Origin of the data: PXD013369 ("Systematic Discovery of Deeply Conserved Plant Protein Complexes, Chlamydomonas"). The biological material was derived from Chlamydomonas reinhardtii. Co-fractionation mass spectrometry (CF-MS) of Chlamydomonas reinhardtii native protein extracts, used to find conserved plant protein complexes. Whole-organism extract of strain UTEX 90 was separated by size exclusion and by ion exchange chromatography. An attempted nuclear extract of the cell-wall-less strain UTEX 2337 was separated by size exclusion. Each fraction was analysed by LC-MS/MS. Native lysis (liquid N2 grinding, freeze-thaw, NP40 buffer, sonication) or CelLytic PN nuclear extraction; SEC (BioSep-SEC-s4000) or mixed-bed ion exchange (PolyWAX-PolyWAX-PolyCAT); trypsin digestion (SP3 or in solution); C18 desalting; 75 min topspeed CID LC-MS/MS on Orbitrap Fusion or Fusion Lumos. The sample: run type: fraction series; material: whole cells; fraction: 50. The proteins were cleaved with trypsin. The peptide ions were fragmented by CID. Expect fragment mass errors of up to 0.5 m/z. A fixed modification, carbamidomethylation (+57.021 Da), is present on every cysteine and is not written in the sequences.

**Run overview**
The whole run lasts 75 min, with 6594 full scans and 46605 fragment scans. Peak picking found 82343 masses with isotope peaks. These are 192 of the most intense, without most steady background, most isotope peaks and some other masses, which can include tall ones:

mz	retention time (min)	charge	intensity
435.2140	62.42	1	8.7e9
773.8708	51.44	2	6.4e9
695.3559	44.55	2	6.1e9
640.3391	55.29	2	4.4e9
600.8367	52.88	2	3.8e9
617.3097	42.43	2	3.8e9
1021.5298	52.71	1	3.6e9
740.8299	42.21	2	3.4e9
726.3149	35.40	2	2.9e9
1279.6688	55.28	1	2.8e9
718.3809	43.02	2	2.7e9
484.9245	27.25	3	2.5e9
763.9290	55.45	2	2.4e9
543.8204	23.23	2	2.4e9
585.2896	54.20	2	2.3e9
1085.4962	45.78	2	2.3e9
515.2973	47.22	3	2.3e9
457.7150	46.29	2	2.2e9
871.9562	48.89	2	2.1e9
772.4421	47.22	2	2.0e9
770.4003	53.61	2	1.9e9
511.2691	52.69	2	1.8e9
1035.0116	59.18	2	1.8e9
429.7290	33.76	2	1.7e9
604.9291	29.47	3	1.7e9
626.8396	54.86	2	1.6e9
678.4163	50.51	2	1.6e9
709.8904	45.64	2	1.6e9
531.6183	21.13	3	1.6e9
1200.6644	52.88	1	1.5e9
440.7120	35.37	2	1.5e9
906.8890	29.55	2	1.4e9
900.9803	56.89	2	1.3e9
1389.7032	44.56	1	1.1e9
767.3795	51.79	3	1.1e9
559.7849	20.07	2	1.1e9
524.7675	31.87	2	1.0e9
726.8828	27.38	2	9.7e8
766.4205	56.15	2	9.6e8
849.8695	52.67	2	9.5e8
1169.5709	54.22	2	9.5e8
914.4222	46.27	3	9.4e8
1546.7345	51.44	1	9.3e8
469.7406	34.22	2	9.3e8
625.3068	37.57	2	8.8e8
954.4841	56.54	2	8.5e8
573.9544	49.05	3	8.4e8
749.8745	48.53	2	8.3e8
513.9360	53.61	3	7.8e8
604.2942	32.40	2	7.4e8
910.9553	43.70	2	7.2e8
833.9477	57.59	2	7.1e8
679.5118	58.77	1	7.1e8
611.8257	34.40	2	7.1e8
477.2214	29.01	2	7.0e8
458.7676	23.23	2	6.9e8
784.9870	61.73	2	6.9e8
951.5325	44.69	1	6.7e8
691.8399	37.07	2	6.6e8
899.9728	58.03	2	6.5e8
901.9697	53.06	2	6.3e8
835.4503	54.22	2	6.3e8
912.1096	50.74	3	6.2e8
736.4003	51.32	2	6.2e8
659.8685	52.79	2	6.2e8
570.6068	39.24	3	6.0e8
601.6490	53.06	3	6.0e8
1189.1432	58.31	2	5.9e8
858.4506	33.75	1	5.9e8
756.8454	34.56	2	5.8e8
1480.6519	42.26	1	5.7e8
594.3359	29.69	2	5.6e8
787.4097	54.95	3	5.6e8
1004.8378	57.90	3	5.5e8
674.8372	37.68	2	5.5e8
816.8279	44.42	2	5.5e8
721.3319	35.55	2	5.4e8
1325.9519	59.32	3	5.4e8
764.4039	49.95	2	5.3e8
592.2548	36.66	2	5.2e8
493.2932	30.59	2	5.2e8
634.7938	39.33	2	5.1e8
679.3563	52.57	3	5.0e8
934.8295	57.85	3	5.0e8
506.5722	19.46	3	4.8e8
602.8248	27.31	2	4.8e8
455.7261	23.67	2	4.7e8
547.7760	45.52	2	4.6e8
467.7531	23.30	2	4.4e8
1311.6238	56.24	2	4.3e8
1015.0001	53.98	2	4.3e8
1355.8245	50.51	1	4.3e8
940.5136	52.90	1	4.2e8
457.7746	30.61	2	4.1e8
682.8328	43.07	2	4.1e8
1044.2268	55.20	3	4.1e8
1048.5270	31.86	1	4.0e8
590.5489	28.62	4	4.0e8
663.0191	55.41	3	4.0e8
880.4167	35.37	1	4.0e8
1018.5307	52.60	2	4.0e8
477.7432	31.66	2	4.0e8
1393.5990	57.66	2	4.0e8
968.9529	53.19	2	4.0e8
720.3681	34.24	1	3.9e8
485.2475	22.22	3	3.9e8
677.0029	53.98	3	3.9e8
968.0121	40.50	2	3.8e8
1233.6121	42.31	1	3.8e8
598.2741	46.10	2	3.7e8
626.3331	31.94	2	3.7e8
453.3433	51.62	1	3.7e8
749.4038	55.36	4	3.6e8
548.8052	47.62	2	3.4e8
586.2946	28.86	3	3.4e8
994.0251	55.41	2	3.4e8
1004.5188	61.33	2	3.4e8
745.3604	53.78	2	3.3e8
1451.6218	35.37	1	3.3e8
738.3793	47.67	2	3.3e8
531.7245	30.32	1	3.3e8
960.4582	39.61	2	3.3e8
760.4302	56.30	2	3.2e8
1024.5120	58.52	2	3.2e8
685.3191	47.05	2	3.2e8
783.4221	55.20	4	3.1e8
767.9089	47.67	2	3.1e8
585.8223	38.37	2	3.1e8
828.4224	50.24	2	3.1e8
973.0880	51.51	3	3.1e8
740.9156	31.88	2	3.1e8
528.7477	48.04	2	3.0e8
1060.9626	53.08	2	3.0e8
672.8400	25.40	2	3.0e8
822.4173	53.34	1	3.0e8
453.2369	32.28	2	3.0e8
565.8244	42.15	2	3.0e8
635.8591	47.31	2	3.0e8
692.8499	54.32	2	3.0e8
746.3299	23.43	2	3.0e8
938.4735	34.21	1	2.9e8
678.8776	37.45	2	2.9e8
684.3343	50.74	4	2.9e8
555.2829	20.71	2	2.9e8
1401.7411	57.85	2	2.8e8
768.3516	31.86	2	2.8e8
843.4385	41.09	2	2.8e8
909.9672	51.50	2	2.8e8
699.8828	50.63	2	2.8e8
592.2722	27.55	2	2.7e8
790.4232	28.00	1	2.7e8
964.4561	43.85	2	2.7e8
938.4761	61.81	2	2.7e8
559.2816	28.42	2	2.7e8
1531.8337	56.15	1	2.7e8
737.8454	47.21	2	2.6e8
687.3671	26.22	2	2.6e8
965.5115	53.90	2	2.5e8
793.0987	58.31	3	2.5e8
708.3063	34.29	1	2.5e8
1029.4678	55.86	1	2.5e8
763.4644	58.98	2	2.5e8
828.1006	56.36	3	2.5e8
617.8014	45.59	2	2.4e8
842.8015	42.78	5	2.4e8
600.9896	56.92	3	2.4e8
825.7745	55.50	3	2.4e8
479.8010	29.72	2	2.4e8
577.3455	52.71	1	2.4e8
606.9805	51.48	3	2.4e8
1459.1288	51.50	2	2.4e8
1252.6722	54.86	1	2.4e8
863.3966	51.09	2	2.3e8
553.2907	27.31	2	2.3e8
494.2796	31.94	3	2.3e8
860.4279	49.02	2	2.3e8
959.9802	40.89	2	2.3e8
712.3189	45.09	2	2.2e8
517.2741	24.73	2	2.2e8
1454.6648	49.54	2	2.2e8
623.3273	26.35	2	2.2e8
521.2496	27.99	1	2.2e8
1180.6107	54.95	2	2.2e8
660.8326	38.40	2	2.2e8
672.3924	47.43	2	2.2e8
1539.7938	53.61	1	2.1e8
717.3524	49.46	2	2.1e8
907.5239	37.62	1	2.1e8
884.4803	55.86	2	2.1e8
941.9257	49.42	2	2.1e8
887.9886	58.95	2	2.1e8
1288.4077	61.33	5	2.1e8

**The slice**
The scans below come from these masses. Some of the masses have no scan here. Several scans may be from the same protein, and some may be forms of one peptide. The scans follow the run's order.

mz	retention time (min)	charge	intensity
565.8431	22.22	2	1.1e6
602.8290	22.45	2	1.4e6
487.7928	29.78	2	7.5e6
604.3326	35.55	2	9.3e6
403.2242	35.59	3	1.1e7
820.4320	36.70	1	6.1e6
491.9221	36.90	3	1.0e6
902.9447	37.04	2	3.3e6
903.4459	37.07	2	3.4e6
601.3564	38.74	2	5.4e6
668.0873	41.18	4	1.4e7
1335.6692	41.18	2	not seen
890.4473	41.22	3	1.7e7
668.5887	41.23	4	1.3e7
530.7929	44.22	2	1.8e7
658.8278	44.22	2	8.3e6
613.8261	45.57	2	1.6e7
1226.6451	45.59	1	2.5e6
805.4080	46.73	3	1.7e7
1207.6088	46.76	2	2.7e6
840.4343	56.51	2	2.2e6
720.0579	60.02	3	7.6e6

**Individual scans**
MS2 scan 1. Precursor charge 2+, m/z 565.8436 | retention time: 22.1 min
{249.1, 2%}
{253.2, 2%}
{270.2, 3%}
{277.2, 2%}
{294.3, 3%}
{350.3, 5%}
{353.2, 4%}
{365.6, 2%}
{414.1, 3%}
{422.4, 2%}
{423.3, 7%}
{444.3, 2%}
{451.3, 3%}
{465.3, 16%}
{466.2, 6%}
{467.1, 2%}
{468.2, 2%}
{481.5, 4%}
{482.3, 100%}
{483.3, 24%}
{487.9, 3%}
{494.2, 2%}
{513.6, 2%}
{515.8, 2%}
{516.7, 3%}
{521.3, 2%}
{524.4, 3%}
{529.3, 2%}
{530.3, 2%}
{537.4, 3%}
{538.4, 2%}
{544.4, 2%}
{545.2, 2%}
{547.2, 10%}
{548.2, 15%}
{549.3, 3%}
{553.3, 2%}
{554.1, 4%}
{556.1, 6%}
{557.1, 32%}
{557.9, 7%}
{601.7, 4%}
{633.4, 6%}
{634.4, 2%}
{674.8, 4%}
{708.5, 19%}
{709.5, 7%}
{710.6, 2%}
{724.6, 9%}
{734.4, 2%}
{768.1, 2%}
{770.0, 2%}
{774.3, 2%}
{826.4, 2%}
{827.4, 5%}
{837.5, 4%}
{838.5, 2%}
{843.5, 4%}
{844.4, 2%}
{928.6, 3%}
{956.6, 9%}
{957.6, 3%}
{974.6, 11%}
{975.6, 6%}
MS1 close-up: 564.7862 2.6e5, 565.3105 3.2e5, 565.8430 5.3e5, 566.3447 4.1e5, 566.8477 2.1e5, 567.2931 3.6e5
Ions assigned:
ion	m/z
y2-H2O	270.2
b2	294.3
b3	423.3
parent-H2O 2+	557.1
b5	633.4
b5 isotope	634.4
y6	708.5
y6 isotope	709.5
b7-NH3	826.4
y7	837.5
y7 isotope	838.5
b7	843.5
b7 isotope	844.4
a8	928.6
b8	956.6
y8	974.6
y8 isotope	975.6
Match: RHEPLPLLR
Assignment confidence: secure

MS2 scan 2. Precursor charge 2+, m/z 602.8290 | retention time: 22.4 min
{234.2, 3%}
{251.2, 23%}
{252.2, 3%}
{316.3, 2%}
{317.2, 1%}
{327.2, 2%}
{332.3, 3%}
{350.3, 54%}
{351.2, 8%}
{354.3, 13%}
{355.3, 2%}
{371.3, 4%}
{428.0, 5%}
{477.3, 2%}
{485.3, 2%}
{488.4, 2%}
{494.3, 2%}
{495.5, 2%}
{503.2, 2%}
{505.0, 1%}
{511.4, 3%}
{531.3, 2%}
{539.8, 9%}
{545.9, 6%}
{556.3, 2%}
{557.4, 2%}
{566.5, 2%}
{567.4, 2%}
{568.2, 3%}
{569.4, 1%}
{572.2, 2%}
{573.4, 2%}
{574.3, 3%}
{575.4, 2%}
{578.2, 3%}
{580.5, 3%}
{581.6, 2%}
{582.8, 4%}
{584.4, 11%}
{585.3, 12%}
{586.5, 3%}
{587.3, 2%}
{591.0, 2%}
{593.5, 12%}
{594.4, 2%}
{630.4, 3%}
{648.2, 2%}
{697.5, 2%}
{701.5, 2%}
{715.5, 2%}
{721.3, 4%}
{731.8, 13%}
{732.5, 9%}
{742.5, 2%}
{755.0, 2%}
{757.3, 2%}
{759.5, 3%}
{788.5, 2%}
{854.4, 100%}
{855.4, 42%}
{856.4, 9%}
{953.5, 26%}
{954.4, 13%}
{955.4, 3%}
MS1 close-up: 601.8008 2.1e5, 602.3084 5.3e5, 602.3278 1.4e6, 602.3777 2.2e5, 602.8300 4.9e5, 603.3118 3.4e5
Ions assigned:
ion	m/z
b2	251.2
b3-H2O	332.3
b3	350.3
b3 isotope	351.2
y7 2+	428.0
y9 2+	545.9
parent-H2O 2+	593.5
y6	757.3
y7	854.4
y7 isotope	855.4
y8	953.5
y8 isotope	954.4
Match: IHVPPEQLDR via the M+1 peak
Assignment confidence: secure

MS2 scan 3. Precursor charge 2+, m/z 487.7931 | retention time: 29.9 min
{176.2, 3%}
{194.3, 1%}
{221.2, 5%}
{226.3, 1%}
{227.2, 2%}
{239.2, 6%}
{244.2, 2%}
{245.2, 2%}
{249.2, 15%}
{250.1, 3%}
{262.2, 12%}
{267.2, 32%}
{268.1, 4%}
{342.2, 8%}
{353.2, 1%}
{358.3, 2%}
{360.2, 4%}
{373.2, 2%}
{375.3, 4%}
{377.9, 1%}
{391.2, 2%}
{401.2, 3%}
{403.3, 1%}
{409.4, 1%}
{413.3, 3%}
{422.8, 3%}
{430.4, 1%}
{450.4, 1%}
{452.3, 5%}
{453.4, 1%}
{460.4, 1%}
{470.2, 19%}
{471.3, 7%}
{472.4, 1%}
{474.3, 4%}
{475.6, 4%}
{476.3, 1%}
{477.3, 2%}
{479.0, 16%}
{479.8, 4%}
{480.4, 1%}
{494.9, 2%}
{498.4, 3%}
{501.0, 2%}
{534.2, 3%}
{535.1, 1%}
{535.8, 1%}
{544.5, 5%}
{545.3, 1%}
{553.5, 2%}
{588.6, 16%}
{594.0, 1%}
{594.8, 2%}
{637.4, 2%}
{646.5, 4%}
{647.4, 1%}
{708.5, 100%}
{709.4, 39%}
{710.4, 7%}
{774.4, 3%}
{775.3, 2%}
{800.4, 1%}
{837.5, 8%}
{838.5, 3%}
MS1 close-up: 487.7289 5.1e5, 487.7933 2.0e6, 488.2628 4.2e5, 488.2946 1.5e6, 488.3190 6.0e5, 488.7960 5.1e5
Compared with scan 1, this peptide measures about 156.10 Da lighter. Recurring here: scan 1's y6 and y7. Shifted by that mass: scan 1's b3 to 267.2 (b2 here).
Ions assigned:
ion	m/z
b2-H2O	249.2
b2	267.2
y3	401.2
parent-H2O 2+	479.0
y4	498.4
y6	708.5
y6 isotope	709.4
y7	837.5
y7 isotope	838.5
Match: HEPLPLLR
Assignment confidence: uncertain

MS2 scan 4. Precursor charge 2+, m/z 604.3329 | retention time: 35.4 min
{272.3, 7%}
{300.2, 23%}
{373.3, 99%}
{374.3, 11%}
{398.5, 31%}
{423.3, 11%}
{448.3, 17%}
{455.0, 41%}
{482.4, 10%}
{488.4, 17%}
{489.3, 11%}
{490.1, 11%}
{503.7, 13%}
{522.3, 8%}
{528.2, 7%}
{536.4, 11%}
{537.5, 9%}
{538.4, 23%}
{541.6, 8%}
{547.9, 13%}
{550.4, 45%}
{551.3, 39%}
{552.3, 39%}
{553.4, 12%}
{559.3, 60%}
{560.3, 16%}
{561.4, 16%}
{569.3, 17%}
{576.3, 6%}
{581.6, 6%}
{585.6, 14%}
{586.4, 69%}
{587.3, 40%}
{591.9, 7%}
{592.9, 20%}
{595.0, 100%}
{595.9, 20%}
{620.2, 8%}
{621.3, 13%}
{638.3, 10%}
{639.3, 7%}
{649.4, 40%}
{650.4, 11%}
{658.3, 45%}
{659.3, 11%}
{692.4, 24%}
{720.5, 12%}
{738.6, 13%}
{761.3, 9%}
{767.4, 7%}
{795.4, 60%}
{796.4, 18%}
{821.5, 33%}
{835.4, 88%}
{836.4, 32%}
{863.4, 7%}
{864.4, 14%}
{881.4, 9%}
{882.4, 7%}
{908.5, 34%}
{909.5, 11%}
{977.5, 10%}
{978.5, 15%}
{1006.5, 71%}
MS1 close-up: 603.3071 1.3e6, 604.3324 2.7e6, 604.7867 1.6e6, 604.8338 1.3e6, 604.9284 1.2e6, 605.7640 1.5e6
Ions assigned:
ion	m/z
a2	272.3
b2	300.2
y3	373.3
y3 isotope	374.3
y7 2+	398.5
y8 2+	455.0
a4	522.3
y9 2+	547.9
b4	550.4
y5	559.3
y5 isotope	560.3
b5	649.4
b5 isotope	650.4
y6	658.3
y6 isotope	659.3
a6	692.4
b6	720.5
y7	795.4
y7 isotope	796.4
b7	835.4
b7 isotope	836.4
y8	908.5
y8 isotope	909.5
Match: IWIHVADPTR
Assignment confidence: secure

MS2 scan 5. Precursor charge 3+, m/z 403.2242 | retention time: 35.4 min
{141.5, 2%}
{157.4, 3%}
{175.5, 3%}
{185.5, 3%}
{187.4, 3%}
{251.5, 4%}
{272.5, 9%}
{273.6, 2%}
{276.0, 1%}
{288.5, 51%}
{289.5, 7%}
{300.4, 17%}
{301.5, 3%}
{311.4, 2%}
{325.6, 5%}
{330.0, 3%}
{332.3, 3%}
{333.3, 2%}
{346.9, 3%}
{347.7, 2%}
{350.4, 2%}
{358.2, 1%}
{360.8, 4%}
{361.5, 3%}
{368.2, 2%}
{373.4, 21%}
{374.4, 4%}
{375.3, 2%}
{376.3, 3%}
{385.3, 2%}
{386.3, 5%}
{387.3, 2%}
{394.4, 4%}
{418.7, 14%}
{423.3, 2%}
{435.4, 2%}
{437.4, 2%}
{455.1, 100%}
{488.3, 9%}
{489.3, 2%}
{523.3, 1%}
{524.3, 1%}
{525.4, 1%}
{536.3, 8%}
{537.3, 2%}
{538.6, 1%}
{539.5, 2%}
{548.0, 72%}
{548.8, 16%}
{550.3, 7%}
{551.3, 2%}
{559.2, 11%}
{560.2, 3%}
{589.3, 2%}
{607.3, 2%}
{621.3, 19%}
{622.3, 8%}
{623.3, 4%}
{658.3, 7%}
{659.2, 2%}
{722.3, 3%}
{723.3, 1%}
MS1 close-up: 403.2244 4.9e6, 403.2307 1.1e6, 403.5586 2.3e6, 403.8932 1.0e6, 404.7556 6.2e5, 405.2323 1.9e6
Same neutral mass as scan 4, at another charge and at about the same time. The peaks in common include scan 4's b2, b4, y3, y5, y6, y8 2+ and y9 2+.
Ions assigned:
ion	m/z
b2	300.4
b6 2+	360.8
y3	373.4
y3 isotope	374.4
a3	385.3
b7 2+	418.7
y8 2+	455.1
y4	488.3
y4 isotope	489.3
y9 2+	548.0
b4	550.3
b4 isotope	551.3
y5	559.2
y5 isotope	560.2
y6	658.3
y6 isotope	659.2
Match: IWIHVADPTR
Assignment confidence: secure

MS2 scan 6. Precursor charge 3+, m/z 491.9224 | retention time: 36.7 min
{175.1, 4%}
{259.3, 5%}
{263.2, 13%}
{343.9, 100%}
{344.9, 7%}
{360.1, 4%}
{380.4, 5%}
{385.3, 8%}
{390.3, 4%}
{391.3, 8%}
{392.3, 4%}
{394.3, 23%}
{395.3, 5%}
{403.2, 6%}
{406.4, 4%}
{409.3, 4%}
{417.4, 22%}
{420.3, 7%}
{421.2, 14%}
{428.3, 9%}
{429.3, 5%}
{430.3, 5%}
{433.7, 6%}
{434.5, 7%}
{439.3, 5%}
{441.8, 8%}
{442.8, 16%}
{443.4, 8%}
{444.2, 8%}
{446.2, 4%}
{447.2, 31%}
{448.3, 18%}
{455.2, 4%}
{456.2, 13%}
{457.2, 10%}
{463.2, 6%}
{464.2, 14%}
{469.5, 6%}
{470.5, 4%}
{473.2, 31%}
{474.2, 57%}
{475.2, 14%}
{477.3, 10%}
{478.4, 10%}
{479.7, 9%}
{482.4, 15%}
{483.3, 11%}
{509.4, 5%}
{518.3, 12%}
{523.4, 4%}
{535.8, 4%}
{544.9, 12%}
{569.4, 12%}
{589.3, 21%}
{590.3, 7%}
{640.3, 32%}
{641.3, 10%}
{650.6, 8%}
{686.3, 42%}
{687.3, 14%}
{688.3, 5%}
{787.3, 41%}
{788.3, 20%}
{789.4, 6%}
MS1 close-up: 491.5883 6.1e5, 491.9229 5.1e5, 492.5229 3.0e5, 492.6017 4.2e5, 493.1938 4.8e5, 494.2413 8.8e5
Ions assigned:
ion	m/z
y1	175.1
b5 2+	263.2
y6 2+	343.9
b7 2+	394.3
y3	403.2
y7 2+	417.4
b4	428.3
b8 2+	442.8
b9 2+	478.4
y4	518.3
y9 2+	523.4
b10 2+	535.8
y5	589.3
y5 isotope	590.3
b6	640.3
b6 isotope	641.3
y6	686.3
y6 isotope	687.3
b7	787.3
b7 isotope	788.3
Match: RGITPDFPADVER via the M+1 peak
Assignment confidence: secure

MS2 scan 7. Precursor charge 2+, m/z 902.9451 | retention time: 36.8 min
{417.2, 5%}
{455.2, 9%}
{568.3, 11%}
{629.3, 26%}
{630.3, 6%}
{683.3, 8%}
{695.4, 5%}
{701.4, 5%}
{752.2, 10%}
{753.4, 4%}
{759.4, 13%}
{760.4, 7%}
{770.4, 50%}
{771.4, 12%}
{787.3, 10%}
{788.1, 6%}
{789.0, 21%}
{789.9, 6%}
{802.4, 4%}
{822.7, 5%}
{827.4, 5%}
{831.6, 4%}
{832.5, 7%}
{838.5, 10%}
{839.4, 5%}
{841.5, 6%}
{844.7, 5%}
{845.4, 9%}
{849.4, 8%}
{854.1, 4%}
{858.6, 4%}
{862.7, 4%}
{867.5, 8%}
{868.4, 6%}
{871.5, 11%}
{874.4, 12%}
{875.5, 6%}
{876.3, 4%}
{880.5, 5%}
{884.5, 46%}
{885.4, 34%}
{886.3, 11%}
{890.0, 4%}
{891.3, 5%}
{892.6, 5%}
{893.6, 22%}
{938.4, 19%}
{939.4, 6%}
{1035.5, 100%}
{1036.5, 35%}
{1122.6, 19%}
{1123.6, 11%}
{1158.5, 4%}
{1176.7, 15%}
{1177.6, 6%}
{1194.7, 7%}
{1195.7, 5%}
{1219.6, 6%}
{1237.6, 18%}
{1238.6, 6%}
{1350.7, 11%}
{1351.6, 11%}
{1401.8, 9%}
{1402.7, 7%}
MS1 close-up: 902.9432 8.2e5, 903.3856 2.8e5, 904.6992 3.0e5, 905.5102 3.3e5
Ions assigned:
ion	m/z
y4	417.2
b5	455.2
b6	568.3
y6	629.3
y6 isotope	630.3
b7	683.3
b8	770.4
b8 isotope	771.4
y8	841.5
b9-H2O	849.4
b9	867.5
b9 isotope	868.4
y9	938.4
y9 isotope	939.4
y10	1035.5
y10 isotope	1036.5
y11	1122.6
y11 isotope	1123.6
b12-H2O	1158.5
b12	1176.7
b12 isotope	1177.6
y12-H2O	1219.6
y12	1237.6
y12 isotope	1238.6
y13	1350.7
y13 isotope	1351.6
Match: AAQALLDSPPPDPDAGNR
Assignment confidence: secure

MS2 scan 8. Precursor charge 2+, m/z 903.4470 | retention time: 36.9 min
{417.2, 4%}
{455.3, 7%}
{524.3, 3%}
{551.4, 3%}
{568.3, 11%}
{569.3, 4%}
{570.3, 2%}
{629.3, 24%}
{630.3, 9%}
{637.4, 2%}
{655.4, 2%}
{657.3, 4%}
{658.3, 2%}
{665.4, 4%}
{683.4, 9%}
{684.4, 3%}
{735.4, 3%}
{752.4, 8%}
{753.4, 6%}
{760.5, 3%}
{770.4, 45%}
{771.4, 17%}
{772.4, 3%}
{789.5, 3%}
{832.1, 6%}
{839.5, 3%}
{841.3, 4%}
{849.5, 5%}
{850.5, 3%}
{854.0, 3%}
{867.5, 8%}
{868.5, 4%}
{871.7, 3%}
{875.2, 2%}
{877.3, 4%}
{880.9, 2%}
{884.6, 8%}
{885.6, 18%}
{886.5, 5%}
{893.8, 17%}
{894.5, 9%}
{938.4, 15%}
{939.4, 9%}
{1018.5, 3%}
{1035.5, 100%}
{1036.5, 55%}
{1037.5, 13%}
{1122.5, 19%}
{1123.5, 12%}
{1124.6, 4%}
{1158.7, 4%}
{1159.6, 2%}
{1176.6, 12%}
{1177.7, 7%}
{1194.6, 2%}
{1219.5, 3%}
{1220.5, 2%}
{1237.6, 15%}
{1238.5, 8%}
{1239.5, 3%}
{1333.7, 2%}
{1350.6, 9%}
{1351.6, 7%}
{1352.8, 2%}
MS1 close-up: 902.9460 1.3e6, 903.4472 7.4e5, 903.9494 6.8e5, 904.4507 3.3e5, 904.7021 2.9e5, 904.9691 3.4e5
Ions assigned:
ion	m/z
y4	417.2
b5	455.3
b6-NH3	551.4
b6	568.3
b6 isotope	569.3
y6	629.3
y6 isotope	630.3
a7	655.4
b7-H2O	665.4
b7	683.4
b7 isotope	684.4
b8-H2O	752.4
b8	770.4
b8 isotope	771.4
y16 2+	832.1
y8	841.3
b9-H2O	849.5
b9	867.5
b9 isotope	868.5
parent-H2O 2+	893.8
y9	938.4
y9 isotope	939.4
y10-NH3	1018.5
y10	1035.5
y10 isotope	1036.5
y11	1122.5
y11 isotope	1123.5
b12-H2O	1158.7
b12	1176.6
b12 isotope	1177.7
y12-H2O	1219.5
y12	1237.6
y12 isotope	1238.5
y13-NH3	1333.7
y13	1350.6
y13 isotope	1351.6
Match: AAQALLDSPPPDPDAGNR via the M+1 peak
Assignment confidence: secure

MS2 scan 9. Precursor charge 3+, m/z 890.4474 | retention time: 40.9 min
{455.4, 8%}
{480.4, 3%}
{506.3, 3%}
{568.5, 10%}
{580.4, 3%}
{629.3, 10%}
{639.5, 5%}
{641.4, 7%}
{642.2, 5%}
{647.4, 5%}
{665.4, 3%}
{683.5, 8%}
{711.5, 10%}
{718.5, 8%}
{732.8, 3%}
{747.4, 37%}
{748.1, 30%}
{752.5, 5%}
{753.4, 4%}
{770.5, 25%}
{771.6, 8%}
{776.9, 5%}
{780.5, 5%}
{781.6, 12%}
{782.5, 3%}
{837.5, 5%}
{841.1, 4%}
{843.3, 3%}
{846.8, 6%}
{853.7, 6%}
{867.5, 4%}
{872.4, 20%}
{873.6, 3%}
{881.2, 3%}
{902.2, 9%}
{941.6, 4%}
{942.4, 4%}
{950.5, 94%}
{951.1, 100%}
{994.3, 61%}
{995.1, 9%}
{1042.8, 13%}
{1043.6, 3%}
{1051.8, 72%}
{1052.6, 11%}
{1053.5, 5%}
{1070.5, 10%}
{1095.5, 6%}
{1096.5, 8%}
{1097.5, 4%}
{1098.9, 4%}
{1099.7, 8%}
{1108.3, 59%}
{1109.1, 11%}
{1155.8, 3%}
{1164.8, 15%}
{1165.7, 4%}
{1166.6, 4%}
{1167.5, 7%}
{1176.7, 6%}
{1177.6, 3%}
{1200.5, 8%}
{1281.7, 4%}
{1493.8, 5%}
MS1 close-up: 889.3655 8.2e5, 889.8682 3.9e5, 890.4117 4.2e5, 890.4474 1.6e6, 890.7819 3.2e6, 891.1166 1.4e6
Relative to scan 7, the neutral mass is about 864.44 Da heavier. Shared peaks include scan 7's b5, b6, b7, b8, b9 and b12. Moved by the same mass: scan 7's y4 to 1281.7 (y11 here), y6 to 1493.8 (y13 here).
Ions assigned:
ion	m/z
b5	455.4
b6	568.5
y5	639.5
y11 2+	641.4
b7-H2O	665.4
b7	683.5
y13 2+	747.4
b8-H2O	752.5
b8	770.5
b8 isotope	771.6
y15 2+	853.7
b9	867.5
y16 2+	902.2
y17 2+	950.5
y18 2+	994.3
y19-H2O 2+	1042.8
y19 2+	1051.8
y20 2+	1108.3
y21 2+	1164.8
b12	1176.7
b12 isotope	1177.6
y22 2+	1200.5
y11	1281.7
y13	1493.8
Match: AAQALLDSPPPDPDAGNREDLTHLR
Assignment confidence: probable

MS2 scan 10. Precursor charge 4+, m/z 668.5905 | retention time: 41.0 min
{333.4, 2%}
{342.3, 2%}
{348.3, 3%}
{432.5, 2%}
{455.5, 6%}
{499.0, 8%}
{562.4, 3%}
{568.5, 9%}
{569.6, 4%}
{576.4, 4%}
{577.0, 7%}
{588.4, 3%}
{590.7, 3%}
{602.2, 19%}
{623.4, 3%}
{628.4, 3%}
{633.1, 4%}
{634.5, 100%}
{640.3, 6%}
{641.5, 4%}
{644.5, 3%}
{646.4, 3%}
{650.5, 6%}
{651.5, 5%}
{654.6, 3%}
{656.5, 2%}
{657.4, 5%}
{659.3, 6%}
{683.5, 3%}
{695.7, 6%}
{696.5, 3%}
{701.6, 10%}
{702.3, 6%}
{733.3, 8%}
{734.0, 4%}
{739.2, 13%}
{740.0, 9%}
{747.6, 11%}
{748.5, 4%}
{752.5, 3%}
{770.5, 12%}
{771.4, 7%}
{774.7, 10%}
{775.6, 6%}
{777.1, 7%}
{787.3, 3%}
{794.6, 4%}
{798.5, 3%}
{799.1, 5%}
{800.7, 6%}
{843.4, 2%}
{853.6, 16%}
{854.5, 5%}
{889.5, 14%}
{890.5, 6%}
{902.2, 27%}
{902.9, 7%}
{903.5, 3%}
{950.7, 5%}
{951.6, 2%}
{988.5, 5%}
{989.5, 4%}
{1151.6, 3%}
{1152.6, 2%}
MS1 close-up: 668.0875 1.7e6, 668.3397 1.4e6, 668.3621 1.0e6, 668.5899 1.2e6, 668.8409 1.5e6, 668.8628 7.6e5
Ions assigned:
ion	m/z
b4	342.3
b5	455.5
y13 3+	499.0
b6	568.5
b6 isotope	569.6
y17 3+	634.5
b7	683.5
y19 3+	701.6
y20 3+ or y13-NH3 2+	739.2
y13 2+	747.6
b8-H2O	752.5
b8	770.5
b8 isotope	771.4
y15 2+	853.6
y16 2+	902.2
Match: AAQALLDSPPPDPDAGNREDLTHLR via the M+2 peak
Assignment confidence: secure

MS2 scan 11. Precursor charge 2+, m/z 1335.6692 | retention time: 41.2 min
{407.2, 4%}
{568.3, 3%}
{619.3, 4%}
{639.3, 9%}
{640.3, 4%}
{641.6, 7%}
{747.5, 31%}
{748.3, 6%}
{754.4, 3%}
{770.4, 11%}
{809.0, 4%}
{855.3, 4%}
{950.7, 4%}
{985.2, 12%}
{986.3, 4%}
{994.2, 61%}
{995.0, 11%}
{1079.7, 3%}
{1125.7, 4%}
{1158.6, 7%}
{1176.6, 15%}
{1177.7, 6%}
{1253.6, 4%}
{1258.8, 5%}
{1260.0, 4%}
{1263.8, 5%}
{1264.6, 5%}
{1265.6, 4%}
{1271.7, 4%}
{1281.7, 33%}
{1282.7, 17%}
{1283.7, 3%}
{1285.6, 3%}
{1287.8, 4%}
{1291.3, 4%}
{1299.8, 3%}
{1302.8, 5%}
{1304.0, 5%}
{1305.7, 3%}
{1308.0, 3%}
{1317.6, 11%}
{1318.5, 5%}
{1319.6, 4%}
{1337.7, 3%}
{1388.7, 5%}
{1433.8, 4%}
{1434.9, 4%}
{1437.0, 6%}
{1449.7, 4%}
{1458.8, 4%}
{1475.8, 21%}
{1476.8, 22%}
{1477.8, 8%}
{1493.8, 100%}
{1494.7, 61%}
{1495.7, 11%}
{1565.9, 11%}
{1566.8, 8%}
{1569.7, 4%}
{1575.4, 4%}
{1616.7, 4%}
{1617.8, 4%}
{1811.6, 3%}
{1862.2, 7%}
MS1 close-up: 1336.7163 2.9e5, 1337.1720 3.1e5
Ions assigned:
ion	m/z
y3-H2O	407.2
b6	568.3
y5	639.3
y5 isotope	640.3
y13 2+	747.5
y6	754.4
b8	770.4
y17 2+	950.7
y18-H2O 2+	985.2
y18 2+	994.2
b12-H2O	1158.6
b12	1176.6
b12 isotope	1177.7
y11	1281.7
y11 isotope	1282.7
y24 2+	1299.8
b14	1388.7
y13-H2O	1475.8
y13-NH3	1476.8
y13-NH3 isotope	1477.8
y13	1493.8
y13 isotope	1494.7
Match: AAQALLDSPPPDPDAGNREDLTHLR via the M+1 peak
Assignment confidence: probable

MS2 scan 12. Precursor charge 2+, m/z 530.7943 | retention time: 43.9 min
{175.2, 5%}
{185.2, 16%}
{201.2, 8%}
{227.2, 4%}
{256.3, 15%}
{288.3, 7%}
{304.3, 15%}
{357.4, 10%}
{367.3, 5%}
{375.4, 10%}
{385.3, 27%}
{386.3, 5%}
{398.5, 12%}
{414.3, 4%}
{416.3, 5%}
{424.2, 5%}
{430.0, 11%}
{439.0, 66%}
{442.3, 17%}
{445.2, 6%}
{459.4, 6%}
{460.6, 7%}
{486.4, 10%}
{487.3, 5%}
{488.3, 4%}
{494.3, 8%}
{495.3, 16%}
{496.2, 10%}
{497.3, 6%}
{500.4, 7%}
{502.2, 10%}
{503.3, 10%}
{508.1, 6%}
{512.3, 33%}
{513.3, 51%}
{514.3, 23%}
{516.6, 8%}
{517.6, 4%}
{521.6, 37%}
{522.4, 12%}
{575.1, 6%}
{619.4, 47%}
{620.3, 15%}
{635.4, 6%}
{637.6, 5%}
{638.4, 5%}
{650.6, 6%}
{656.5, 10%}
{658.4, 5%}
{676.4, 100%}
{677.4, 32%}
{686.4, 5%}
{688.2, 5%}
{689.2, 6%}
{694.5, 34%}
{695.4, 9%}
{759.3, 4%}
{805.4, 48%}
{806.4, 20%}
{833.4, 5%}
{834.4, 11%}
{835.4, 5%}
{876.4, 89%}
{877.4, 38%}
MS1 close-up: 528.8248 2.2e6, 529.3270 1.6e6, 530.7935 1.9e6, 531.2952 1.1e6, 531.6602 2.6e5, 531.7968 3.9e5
Ions assigned:
ion	m/z
y1	175.2
b2	185.2
b3	256.3
y2	288.3
a4 or y3-H2O	357.4
b4-H2O	367.3
y3	375.4
b4	385.3
b4 isotope	386.3
a5	414.3
b5-H2O	424.2
y8 2+	439.0
b5	442.3
y9-H2O 2+	486.4
y9 2+	495.3
parent-H2O 2+	521.6
y5	619.4
y5 isotope	620.3
y6	676.4
y6 isotope	677.4
b7	686.4
y7	805.4
y7 isotope	806.4
y8	876.4
y8 isotope	877.4
Match: ALAEGPFSLR
Assignment confidence: secure

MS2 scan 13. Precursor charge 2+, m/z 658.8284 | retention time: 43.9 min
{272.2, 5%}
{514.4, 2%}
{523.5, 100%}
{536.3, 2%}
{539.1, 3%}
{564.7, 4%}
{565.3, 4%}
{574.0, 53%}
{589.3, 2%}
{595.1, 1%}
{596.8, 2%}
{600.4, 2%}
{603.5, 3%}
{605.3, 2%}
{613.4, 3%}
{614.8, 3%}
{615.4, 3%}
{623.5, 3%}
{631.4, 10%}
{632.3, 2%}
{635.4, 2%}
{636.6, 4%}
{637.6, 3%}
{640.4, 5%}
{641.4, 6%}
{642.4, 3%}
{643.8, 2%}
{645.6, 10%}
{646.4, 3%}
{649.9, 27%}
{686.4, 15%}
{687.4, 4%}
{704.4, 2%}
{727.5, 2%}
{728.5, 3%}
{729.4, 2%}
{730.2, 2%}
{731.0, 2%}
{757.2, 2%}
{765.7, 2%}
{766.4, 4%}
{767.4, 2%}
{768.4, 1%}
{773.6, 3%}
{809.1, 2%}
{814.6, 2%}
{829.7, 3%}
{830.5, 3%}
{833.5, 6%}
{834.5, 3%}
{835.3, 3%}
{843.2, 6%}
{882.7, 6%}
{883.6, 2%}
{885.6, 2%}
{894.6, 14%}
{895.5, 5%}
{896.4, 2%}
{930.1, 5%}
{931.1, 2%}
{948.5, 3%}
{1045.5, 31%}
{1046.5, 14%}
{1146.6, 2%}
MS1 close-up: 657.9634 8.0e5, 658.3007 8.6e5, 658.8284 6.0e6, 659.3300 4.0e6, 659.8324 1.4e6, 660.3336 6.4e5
Ions assigned:
ion	m/z
b3	272.2
y9 2+	523.5
y10 2+	574.0
b6-H2O	613.4
b6	631.4
b6 isotope	632.3
parent-H2O 2+	649.9
y6	686.4
y6 isotope	687.4
b7	728.5
b7 isotope	729.4
y7	833.5
y7 isotope	834.5
y8	948.5
y9	1045.5
y9 isotope	1046.5
Match: GITPDFPADVER
Assignment confidence: secure

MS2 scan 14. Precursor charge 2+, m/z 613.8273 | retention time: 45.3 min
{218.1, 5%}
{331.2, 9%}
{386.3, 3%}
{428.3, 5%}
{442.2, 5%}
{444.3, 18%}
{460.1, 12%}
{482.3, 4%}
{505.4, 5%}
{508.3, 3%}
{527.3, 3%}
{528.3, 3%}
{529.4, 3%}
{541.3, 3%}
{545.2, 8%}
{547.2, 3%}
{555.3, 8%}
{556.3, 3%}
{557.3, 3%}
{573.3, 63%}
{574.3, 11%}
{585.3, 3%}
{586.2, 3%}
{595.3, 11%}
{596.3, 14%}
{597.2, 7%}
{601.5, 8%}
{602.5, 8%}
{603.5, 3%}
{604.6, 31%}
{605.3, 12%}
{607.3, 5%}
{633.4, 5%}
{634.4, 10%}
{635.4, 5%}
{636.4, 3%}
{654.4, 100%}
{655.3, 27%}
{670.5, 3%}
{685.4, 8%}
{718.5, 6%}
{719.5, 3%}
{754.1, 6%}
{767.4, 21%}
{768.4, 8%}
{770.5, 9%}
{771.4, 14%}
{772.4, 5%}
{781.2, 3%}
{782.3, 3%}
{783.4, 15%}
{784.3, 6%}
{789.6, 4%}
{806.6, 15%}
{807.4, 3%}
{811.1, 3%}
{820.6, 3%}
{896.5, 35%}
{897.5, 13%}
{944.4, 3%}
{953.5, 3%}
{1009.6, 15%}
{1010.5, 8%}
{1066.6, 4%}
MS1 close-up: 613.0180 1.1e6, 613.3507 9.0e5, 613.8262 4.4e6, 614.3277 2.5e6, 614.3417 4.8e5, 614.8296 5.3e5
Ions assigned:
ion	m/z
b3	331.2
b4-H2O	442.2
y4	444.3
b4	460.1
a5	545.2
b5-H2O	555.3
b5-H2O isotope	556.3
y5	557.3
b5	573.3
b5 isotope	574.3
y10 2+	585.3
parent-H2O 2+	604.6
y6	654.4
y6 isotope	655.3
y7	767.4
y7 isotope	768.4
b7	783.4
b7 isotope	784.3
y8	896.5
y8 isotope	897.5
y9	1009.6
y9 isotope	1010.5
Match: GCIEIPLPEAK
Assignment confidence: secure

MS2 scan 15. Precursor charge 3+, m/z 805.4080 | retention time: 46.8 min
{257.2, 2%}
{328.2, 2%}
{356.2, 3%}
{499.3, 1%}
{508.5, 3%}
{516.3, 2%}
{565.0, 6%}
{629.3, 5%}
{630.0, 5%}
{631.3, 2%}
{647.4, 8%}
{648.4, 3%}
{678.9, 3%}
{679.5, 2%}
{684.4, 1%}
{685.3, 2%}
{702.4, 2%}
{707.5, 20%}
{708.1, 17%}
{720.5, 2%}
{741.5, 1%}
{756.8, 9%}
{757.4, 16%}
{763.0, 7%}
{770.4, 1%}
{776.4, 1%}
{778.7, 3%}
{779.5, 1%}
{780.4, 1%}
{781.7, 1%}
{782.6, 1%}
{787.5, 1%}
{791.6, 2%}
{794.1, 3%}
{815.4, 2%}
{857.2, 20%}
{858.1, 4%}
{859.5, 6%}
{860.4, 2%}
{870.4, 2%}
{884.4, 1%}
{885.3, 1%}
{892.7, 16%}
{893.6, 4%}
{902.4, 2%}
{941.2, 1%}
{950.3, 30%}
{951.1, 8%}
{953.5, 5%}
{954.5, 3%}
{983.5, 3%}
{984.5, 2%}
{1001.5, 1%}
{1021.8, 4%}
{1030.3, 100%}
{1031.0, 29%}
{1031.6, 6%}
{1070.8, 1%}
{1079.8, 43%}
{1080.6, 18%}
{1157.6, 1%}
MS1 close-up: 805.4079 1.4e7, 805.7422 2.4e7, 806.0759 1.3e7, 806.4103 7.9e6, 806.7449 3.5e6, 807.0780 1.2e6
Ions assigned:
ion	m/z
b4	356.2
y10 2+	508.5
y11 2+	565.0
b6	631.3
y7	647.4
y7 isotope	648.4
y13 2+	678.9
b7	702.4
y14 2+	707.5
y15 2+ or y22-H2O 3+	756.8
b15 2+	778.7
y16-H2O 2+	791.6
y17 2+	857.2
y9	859.5
y9 isotope	860.4
y18 2+	892.7
y19 2+	950.3
b10-H2O	983.5
y20 2+	1030.3
y21 2+	1079.8
Match: AGQVCDALSVGVELRPDGSVASAR
Assignment confidence: secure

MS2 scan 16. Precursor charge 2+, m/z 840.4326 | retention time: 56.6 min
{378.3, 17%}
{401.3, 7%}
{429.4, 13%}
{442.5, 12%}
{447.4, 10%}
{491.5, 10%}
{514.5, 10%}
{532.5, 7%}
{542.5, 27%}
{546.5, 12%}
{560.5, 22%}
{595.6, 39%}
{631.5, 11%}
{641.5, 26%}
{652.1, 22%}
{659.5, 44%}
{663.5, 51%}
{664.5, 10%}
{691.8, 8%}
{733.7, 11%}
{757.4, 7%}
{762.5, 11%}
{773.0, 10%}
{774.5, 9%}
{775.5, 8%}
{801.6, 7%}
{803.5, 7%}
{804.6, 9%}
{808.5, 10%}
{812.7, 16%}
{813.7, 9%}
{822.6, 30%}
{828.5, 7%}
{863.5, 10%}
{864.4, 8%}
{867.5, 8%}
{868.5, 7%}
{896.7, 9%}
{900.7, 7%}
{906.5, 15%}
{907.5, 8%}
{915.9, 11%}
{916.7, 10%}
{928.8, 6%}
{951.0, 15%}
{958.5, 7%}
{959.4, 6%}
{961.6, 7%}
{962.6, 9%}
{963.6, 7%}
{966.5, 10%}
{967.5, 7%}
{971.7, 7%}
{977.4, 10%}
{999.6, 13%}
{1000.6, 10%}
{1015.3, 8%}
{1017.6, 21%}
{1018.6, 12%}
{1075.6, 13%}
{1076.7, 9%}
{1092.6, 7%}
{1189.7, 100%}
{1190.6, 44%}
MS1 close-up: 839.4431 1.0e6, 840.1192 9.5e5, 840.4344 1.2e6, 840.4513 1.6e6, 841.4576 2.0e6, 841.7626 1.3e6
Ions assigned:
ion	m/z
b3	378.3
y3-H2O	401.3
b4	491.5
a5	560.5
y10 2+	595.6
y11 2+	652.1
y5	663.5
y5 isotope	664.5
y12 2+	733.7
y6	762.5
b6	774.5
a7	803.5
y8	906.5
y8 isotope	907.5
b9-H2O	999.6
b9-H2O isotope	1000.6
b9	1017.6
b9 isotope	1018.6
y9-NH3	1075.6
y9-NH3 isotope	1076.7
y9	1092.6
y10	1189.7
y10 isotope	1190.6
Match: TLYLPWGSVPM[Oxidation]FPR
Assignment confidence: probable

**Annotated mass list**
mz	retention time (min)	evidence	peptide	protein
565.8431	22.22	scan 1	RHEPLPLLR	RNB2
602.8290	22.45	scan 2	IHVPPEQLDR via the M+1 peak	RNB2
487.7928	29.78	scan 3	HEPLPLLR (uncertain)	RNB2, if the peptide is right
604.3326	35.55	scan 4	IWIHVADPTR	RNB2
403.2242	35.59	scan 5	IWIHVADPTR	RNB2
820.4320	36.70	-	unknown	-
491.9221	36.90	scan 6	RGITPDFPADVER via the M+1 peak	RNB2
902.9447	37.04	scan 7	AAQALLDSPPPDPDAGNR	RNB2
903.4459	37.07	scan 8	AAQALLDSPPPDPDAGNR via the M+1 peak	RNB2
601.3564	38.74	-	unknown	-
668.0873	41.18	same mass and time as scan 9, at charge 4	AAQALLDSPPPDPDAGNREDLTHLR	RNB2
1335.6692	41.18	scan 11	AAQALLDSPPPDPDAGNREDLTHLR via the M+1 peak	RNB2
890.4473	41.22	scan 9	AAQALLDSPPPDPDAGNREDLTHLR	RNB2
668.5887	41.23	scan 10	AAQALLDSPPPDPDAGNREDLTHLR via the M+2 peak	RNB2
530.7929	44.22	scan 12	ALAEGPFSLR	RNB2
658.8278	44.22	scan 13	GITPDFPADVER	RNB2
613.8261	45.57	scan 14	GCIEIPLPEAK	RNB2
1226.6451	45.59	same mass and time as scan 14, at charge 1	GCIEIPLPEAK	RNB2
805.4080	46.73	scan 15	AGQVCDALSVGVELRPDGSVASAR	RNB2
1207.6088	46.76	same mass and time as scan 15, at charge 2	AGQVCDALSVGVELRPDGSVASAR	RNB2
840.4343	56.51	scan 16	TLYLPWGSVPM[Oxidation]FPR	RNB2
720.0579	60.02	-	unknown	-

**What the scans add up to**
- Scans 1, 2, 4, 5, 6, 7, 8, 9, 10, 11, 12, 13, 14, 15 and 16: 11 peptides of Chloroplast ribonuclease (RNB2, A3RLY2). These scans cover residues 564-610, 638-647, 665-712 and 789-809 of its 1083 residues. Scan 3 may belong here too.